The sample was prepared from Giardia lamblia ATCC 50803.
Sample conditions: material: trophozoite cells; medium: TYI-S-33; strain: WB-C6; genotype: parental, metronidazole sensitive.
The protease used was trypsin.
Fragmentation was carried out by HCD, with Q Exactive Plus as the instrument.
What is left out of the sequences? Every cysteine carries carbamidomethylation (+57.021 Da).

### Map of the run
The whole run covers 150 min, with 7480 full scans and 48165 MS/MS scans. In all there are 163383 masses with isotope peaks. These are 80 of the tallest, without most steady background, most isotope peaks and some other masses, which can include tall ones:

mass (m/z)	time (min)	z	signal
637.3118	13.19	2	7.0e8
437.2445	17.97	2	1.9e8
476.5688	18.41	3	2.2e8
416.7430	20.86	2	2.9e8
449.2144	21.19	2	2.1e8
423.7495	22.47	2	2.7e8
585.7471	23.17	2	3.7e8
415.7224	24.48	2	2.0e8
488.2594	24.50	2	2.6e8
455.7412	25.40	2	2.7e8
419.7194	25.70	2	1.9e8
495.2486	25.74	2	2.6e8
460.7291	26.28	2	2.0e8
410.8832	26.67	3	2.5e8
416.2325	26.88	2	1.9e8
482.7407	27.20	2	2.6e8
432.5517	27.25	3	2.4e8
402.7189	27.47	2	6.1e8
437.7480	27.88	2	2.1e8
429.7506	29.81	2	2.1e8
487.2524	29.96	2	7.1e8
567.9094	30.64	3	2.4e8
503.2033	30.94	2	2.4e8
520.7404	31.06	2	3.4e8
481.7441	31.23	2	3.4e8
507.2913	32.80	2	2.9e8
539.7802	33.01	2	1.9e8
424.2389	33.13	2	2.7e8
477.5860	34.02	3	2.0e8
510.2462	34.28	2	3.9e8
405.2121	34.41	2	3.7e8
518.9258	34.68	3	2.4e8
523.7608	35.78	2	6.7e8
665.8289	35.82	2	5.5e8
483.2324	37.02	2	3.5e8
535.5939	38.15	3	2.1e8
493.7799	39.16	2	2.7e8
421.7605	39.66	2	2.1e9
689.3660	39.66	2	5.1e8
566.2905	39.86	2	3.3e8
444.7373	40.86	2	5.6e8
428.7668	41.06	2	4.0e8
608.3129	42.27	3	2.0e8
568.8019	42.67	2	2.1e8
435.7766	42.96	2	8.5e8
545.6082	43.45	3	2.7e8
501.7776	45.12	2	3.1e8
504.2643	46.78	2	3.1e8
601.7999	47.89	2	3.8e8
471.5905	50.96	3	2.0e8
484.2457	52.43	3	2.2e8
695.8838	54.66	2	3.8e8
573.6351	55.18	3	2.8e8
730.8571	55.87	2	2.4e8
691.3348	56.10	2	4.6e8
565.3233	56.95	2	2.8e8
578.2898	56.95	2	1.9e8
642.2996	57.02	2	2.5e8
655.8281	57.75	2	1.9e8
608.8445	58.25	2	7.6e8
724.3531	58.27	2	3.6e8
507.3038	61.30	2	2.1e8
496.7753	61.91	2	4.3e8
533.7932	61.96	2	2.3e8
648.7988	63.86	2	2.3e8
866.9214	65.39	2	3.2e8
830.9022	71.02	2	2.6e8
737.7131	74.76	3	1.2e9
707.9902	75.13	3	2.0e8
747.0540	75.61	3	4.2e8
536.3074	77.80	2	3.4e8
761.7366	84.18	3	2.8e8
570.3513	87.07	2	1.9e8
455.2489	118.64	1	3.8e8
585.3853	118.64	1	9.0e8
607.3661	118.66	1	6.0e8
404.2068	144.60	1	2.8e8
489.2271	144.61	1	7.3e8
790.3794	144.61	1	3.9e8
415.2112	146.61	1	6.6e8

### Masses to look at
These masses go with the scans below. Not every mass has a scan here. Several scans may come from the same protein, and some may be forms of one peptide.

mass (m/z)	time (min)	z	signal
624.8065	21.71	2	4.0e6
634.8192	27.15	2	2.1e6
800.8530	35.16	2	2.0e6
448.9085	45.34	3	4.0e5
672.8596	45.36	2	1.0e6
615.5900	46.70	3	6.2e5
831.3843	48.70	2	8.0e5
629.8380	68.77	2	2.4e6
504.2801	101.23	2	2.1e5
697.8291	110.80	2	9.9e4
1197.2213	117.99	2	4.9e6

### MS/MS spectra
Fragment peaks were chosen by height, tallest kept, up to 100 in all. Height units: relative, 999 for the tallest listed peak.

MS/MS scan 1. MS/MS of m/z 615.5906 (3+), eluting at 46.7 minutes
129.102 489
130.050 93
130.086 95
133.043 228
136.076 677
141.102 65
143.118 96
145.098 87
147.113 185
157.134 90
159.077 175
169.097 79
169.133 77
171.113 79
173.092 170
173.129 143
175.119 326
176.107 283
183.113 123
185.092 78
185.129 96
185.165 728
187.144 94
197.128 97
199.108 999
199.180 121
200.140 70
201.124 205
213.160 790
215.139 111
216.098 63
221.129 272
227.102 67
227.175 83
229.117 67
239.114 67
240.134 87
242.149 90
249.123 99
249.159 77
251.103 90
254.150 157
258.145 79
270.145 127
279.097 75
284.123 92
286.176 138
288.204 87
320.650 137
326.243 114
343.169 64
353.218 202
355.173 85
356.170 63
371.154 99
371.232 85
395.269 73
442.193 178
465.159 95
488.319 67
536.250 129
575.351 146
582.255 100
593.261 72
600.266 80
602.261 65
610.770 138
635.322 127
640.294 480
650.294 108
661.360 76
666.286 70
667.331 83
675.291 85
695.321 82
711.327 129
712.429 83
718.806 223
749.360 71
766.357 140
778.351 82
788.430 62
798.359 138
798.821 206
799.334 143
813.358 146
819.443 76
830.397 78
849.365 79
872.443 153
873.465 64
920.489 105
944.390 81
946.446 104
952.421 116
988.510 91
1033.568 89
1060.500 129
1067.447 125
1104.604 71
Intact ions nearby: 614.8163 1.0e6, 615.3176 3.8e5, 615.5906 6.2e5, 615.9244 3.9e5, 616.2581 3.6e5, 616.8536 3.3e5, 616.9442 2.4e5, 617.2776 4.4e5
Peak labels: y1 +R at 175.119 | y2 +L at 288.204 | y4 +SI at 488.319 | y5 +S at 575.351 | y7 +CH at 872.443 | y9 +GM at 1060.500 | y10^2+ +C at 610.770 | y11^2+ +E at 675.291 | y12^2+ +S at 718.806 | y13^2+ +C at 798.821 | b2 +FT at 249.123 | y10-NH3^2+ at 602.261 | y11-H2O^2+ at 666.286 | a2 at 221.129 | immonium C(cam) at 133.043
Proposed peptide: FTCSECGMCHSSILR 90%
Protein: Ubiquitin-conjugating enzyme E2-28.4 kDa (GL50803_006524, A8BE21)

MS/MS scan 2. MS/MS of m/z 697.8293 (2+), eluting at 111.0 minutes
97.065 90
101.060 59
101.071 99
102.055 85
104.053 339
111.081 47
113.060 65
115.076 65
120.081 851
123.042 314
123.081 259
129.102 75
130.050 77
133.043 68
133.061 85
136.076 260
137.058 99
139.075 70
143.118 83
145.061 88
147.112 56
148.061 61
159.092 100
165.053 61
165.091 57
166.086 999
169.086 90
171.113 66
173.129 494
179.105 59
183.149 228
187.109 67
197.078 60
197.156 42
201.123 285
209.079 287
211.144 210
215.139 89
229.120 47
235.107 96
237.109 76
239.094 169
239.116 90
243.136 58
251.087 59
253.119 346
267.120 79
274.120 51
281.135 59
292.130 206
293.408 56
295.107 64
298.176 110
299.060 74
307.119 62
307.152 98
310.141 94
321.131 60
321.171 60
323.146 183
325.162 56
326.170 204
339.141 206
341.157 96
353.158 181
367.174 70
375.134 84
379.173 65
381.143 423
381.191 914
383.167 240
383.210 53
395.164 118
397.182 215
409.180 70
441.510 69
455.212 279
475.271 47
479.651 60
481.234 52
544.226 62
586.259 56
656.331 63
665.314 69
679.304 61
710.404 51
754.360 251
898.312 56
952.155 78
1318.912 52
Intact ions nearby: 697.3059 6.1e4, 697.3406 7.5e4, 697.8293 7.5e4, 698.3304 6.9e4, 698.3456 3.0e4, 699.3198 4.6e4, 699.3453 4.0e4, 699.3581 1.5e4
Peak labels: none made
Proposed peptide: no peptide assigned

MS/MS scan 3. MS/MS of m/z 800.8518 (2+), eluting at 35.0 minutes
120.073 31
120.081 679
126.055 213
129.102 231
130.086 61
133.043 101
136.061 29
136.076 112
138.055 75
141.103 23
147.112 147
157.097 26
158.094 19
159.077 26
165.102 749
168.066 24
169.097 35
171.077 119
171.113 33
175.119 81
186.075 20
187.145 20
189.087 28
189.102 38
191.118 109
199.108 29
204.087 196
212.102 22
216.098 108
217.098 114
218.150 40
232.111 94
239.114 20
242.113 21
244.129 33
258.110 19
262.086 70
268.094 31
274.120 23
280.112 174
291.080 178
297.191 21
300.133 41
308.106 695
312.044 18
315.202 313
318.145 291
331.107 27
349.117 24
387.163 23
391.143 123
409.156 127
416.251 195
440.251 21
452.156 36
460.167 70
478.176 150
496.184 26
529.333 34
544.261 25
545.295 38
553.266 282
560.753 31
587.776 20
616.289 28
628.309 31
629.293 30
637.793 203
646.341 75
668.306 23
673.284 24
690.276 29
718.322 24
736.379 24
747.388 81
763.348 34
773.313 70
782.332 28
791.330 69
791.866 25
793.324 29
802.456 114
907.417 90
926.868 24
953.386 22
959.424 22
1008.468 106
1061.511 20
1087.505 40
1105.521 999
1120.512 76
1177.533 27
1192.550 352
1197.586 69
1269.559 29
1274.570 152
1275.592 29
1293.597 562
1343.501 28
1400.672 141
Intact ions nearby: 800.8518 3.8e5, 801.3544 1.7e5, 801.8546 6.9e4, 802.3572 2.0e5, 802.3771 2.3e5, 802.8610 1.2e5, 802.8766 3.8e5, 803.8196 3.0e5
Peak labels: y1 +K at 147.112 | y2 +A at 218.150 | y3 +P at 315.202 | y4 +T at 416.251 | y5 +E at 545.295 | y6 +T at 646.341 | y7 +T at 747.388 | y8 +C at 907.417 | y9 +T at 1008.468 | y10 +P at 1105.521 | y10^2+ at 553.266 | y11 +S at 1192.550 | y12 +T at 1293.597 | b2 +FC at 308.106 | b3 +T at 409.156 | b4 +S at 496.184 | y1-H2O at 129.102 | y1-NH3 at 130.086 | y3-H2O at 297.191 | y10-H2O at 1087.505 | y10-H2O^2+ at 544.261 | y11-H2O^2+ at 587.776 | y12-H2O at 1275.592 | b3-H2O at 391.143 | b4-H2O at 478.176 | a2 at 280.112 | internal-PA-CO at 141.103 | internal-PA at 169.097 | internal-TS-H2O at 171.077 | internal-PT-CO at 171.113 | internal-TS at 189.087 | internal-PT at 199.108 | internal-CT at 262.086 | internal-CTS-H2O at 331.107 | internal-CTS at 349.117 | internal-PTCTTE at 690.276 | immonium F at 120.081 | immonium C(cam) at 133.043
Proposed peptide: FCTSPTCTTETPAK 99%
Protein: High cysteine membrane protein EGF-like (GL50803_00114626, A8BWG3)

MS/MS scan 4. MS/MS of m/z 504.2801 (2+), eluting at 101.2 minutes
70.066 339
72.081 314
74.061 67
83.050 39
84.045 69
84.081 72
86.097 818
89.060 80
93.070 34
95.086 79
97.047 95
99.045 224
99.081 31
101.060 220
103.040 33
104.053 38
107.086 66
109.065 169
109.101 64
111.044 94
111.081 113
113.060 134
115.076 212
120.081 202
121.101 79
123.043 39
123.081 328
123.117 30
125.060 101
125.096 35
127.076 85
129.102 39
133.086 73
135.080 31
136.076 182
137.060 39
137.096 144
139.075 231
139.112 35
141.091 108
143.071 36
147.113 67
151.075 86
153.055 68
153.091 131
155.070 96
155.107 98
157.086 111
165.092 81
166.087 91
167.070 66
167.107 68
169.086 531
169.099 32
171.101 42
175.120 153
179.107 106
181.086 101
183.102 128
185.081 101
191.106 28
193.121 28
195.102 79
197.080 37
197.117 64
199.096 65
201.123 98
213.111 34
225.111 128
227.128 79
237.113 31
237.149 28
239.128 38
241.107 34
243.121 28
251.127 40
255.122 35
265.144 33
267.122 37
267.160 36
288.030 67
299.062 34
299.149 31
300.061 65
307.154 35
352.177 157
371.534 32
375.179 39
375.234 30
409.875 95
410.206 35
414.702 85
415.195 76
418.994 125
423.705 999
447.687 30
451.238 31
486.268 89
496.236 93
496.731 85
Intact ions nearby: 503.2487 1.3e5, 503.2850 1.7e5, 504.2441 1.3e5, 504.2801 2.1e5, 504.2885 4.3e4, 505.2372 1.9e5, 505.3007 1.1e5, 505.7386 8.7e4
Peak labels: none made
Proposed peptide: no confident match

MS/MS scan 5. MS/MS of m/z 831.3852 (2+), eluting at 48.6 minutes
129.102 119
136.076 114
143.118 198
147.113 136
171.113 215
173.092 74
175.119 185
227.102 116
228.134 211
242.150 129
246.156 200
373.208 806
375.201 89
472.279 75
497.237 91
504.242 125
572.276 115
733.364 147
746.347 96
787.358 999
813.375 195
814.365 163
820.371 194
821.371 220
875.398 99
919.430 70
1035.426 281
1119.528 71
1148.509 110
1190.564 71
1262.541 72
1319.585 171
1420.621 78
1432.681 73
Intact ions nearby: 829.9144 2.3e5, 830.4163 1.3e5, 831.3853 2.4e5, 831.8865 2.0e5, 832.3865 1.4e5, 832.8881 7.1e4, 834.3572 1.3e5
Peak labels: y1 +K at 147.113 | y3 +PE at 373.208 | y4 +V at 472.279 | y6 +NC at 746.347 | y7 +E at 875.398 | y8 +C at 1035.426 | y9 +L at 1148.509 | y10 +N at 1262.541 | y12 +TG at 1420.621 | b2 +GL at 171.113 | b3 +A at 242.150 | y1-H2O at 129.102 | b6-NH3 at 497.237 | a2 at 143.118 | internal-AT at 173.092 | internal-PE at 227.102 | internal-NL at 228.134
Proposed peptide: GLATGNLCENCVPEK 99%
Protein: High cysteine membrane protein EGF-like (GL50803_00114626, A8BWG3)

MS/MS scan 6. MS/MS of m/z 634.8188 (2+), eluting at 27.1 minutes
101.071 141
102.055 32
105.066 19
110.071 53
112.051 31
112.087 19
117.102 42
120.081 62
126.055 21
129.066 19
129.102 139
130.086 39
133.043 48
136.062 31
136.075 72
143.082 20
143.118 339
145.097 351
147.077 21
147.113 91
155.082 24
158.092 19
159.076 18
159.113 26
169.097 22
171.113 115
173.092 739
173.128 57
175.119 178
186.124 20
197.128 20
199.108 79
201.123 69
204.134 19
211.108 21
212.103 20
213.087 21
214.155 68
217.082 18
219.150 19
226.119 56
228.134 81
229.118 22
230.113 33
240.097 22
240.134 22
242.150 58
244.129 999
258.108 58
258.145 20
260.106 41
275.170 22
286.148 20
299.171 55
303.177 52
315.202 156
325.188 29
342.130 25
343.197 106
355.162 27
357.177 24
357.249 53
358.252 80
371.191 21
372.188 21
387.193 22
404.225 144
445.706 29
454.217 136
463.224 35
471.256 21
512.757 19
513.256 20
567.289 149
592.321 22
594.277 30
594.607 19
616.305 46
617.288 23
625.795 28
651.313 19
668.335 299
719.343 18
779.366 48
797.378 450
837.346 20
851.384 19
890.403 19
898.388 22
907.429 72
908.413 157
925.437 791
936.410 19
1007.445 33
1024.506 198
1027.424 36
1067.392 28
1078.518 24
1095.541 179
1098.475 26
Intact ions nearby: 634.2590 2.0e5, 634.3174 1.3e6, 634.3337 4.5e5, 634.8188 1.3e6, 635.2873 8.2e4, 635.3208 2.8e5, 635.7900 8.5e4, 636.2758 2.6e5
Peak labels: y1 +R at 175.119 | y2 +Q at 303.177 | y3 +T at 404.225 | y4 +Y at 567.289 | y5 +T at 668.335 | y6 +E at 797.378 | y7 +Q at 925.437 | y7^2+ at 463.224 | y8 +V at 1024.506 | y8^2+ at 512.757 | y9 +A at 1095.541 | b2 +TA at 173.092 | b3 +A at 244.129 | b4 +V at 343.197 | b5 +Q at 471.256 | y1-NH3 at 158.092 | y2-NH3 at 286.148 | y5-NH3 at 651.313 | y6-H2O at 779.366 | y7-H2O at 907.429 | y7-NH3 at 908.413 | y7-H2O^2+ at 454.217 | y9-NH3 at 1078.518 | b2-H2O at 155.082 | b3-H2O at 226.119 | b4-H2O at 325.188 | a2 at 145.097 | a4 at 315.202 | internal-AA at 143.082 | internal-AV-CO at 143.118 | internal-AV at 171.113 | internal-TQ-H2O at 212.103 | internal-VQ at 228.134 | internal-TQ at 230.113 | internal-QE-H2O at 240.097 | internal-AAV at 242.150 | internal-QE at 258.108 | internal-AVQ at 299.171 | internal-VQE at 357.177 | immonium Q at 101.071 | immonium E at 102.055 | immonium R-NH3 at 112.087 | immonium Y at 136.075 | y8^2+ iso1 at 513.256
Proposed peptide: TAAVQETYTQR via the M+1 peak 99%
Protein: Uncharacterized protein (GL50803_004597, A0A644F7D5)

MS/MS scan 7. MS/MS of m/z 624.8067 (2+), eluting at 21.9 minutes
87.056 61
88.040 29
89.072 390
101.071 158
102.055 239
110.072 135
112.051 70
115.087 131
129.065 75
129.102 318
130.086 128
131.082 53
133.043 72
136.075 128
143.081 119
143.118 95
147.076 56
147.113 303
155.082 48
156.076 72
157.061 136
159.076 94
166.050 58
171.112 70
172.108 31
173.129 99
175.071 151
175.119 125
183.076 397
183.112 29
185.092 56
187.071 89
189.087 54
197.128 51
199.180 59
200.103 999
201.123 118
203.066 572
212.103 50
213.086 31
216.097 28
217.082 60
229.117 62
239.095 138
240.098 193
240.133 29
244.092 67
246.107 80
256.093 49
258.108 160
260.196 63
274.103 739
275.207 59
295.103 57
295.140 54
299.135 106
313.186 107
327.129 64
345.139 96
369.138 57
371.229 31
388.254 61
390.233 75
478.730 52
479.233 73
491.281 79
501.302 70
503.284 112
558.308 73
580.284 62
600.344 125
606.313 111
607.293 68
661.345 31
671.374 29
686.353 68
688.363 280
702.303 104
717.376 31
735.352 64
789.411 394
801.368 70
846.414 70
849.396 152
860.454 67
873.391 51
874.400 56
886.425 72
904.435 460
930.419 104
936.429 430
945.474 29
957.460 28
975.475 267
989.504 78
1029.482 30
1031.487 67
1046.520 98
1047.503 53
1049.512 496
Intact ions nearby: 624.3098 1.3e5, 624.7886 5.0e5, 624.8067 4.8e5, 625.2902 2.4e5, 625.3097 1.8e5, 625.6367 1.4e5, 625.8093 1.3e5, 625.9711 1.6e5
Peak labels: y1 +K at 147.113 | y4 +SGV at 390.233 | y5 +T at 491.281 | y6 +D at 606.313 | y7 +E at 735.352 | y8 +N at 849.396 | y9 +S at 936.429 | y10 +L at 1049.512 | b2 +AQ at 200.103 | b3 +L at 313.186 | y1-H2O at 129.102 | y1-NH3 at 130.086 | y11-H2O^2+ at 580.284 | b2-NH3 at 183.076 | a2 at 172.108 | internal-TSG at 246.107 | immonium N at 87.056 | immonium D at 88.040 | immonium Q at 101.071 | immonium E at 102.055
Proposed peptide: AQLSNEDTSGVK 99%
Protein: Uncharacterized protein (GL50803_004597, A0A644F7D5)

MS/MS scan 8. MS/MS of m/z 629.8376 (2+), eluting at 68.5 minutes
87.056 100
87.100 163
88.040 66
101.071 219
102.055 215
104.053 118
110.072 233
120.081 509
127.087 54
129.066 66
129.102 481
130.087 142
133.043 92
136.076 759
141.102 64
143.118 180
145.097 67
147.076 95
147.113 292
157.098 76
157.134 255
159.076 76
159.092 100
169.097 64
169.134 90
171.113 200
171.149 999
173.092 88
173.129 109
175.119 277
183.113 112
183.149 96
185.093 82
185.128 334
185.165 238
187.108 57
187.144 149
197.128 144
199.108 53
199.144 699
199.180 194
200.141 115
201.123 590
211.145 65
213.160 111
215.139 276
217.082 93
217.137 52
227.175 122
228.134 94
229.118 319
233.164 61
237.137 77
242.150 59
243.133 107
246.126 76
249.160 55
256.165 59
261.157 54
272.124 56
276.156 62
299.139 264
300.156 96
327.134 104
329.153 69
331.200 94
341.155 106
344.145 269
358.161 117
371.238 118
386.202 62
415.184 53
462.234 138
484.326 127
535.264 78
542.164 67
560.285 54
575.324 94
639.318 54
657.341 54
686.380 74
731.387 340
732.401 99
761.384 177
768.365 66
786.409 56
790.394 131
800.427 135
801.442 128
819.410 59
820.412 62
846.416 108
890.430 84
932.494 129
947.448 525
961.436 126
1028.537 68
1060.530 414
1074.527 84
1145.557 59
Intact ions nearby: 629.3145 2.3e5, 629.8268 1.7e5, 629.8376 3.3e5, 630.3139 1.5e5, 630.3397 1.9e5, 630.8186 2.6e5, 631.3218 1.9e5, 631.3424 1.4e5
Peak labels: y1 +K at 147.113 | y2 +E at 276.156 | y3 +W at 462.234 | y4 +L at 575.324 | y6 +GE at 761.384 | y7 +E at 890.430 | y8 +G at 947.448 | y9 +I at 1060.530 | b2 +VV at 199.144 | y1-H2O at 129.102 | y1-NH3 at 130.087 | a2 at 171.149 | internal-IGE at 300.156 | immonium E at 102.055 | immonium W at 159.092
Proposed peptide: VVIGEGELWEK 99%
Protein: Uncharacterized protein (GL50803_004597, A0A644F7D5)
Probably mixed in: DLDINSDIPVR (2+, m/z 628.83): y1 at 175.119 | b2 at 229.118 | b3 at 344.145 | y3 at 371.238 | y4 at 484.326 | y6 at 686.380 | y7 at 800.427 | y9 at 1028.537

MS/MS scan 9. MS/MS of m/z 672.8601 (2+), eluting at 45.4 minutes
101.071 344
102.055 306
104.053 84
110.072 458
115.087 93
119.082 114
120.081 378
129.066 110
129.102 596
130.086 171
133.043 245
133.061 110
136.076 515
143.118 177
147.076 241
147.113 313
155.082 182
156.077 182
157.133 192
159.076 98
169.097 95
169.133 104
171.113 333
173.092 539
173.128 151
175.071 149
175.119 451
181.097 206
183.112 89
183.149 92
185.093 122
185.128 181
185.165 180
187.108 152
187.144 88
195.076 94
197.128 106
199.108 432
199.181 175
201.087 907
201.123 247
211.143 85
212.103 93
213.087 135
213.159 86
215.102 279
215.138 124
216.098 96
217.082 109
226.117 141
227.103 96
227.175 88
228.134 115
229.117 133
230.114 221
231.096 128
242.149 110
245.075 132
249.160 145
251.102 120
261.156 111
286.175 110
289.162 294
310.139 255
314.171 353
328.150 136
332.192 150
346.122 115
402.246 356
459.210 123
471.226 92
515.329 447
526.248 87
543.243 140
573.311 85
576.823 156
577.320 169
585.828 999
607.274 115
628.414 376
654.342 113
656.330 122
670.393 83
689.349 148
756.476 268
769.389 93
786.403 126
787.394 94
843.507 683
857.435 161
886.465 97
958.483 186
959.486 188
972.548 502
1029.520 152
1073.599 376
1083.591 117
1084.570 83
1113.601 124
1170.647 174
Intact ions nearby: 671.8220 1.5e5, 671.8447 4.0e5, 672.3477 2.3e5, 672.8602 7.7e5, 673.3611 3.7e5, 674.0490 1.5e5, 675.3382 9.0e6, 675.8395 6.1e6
Peak labels: y1 +R at 175.119 | y2 +N at 289.162 | y3 +I at 402.246 | y4 +I at 515.329 | y5 +I at 628.414 | y6 +Q at 756.476 | y7 +S at 843.507 | y8 +E at 972.548 | y9 +T at 1073.599 | y10 +P at 1170.647 | y10^2+ at 585.828 | b2 +SS at 175.071 | y10-H2O^2+ at 576.823 | y10-NH3^2+ at 577.320 | a2 at 147.076 | internal-PTE-H2O at 310.139 | internal-PTE at 328.150 | internal-PTESQ at 543.243 | internal-PTESQI at 656.330 | immonium Q at 101.071 | immonium E at 102.055
Proposed peptide: SSPTESQIIINR 99%
Protein: Ubiquitin-conjugating enzyme E2-28.4 kDa (GL50803_006524, A8BE21)

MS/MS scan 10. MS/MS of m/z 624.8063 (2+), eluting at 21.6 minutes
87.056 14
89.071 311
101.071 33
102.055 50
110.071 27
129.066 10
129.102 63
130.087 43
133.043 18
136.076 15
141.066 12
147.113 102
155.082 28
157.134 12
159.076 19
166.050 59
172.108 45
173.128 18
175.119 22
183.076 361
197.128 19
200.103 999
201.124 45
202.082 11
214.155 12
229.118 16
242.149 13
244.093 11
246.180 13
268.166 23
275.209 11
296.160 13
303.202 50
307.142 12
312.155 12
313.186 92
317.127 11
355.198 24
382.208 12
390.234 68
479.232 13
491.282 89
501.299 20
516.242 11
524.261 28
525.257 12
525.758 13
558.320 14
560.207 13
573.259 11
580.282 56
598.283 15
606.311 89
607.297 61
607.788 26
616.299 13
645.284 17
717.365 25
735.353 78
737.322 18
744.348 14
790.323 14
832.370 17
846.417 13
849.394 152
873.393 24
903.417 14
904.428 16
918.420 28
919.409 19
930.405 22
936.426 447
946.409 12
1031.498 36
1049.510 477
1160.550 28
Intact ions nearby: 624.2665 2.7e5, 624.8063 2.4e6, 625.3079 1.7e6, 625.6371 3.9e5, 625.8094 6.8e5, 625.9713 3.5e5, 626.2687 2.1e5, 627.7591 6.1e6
The same precursor as scan 7 and at about the same time. The peaks in common include scan 7's y1, y4, y5, y6, y7, y8, y9 and y10.
Peak labels: y1 +K at 147.113 | y2 +V at 246.180 | y3 +G at 303.202 | y4 +S at 390.234 | y5 +T at 491.282 | y6 +D at 606.311 | y7 +E at 735.353 | y8 +N at 849.394 | y9 +S at 936.426 | y10 +L at 1049.510 | y10^2+ at 525.257 | b2 +AQ at 200.103 | b3 +L at 313.186 | b9 at 946.409 | y1-H2O at 129.102 | y1-NH3 at 130.087 | y8-NH3 at 832.370 | y9-H2O at 918.420 | y10-H2O at 1031.498 | y11-NH3 at 1160.550 | y11-H2O^2+ at 580.282 | b2-NH3 at 183.076 | b3-NH3 at 296.160 | b4-H2O at 382.208 | a2 at 172.108 | internal-LS-CO at 173.128 | internal-LS at 201.124 | internal-SN at 202.082 | internal-QL-CO at 214.155 | internal-QL at 242.149 | internal-NE at 244.093 | immonium N at 87.056 | immonium Q at 101.071 | immonium E at 102.055 | y10^2+ iso1 at 525.758
Proposed peptide: AQLSNEDTSGVK 99%
Protein: Uncharacterized protein (GL50803_004597, A0A644F7D5)

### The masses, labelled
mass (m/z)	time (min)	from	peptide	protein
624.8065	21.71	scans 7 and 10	AQLSNEDTSGVK	Uncharacterized protein (A0A644F7D5)
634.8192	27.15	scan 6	TAAVQETYTQR via the M+1 peak	Uncharacterized protein (A0A644F7D5)
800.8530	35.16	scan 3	FCTSPTCTTETPAK	High cysteine membrane protein EGF-like (A8BWG3)
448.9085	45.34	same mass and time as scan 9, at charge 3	SSPTESQIIINR	Ubiquitin-conjugating enzyme E2-28.4 kDa (A8BE21)
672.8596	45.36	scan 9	SSPTESQIIINR	Ubiquitin-conjugating enzyme E2-28.4 kDa (A8BE21)
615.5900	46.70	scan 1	FTCSECGMCHSSILR	Ubiquitin-conjugating enzyme E2-28.4 kDa (A8BE21)
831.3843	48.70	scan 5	GLATGNLCENCVPEK	High cysteine membrane protein EGF-like (A8BWG3)
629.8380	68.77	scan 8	VVIGEGELWEK	Uncharacterized protein (A0A644F7D5)
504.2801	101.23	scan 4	not assigned	-
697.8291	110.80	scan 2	not assigned	-
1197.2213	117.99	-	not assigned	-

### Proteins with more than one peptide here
- Scans 1 and 9: 2 peptides of Ubiquitin-conjugating enzyme E2-28.4 kDa (GL50803_006524, A8BE21). These scans cover residues 8-19 and 152-166 of its 177 residues.
- Scans 3 and 5: 2 peptides of High cysteine membrane protein EGF-like (GL50803_00114626, A8BWG3). These scans cover residues 277-290 and 311-325 of its 1685 residues.
- Scans 6, 7, 8 and 10: 3 peptides of Uncharacterized protein (GL50803_004597, A0A644F7D5). These scans cover residues 94-104, 267-277 and 291-302 of its 356 residues.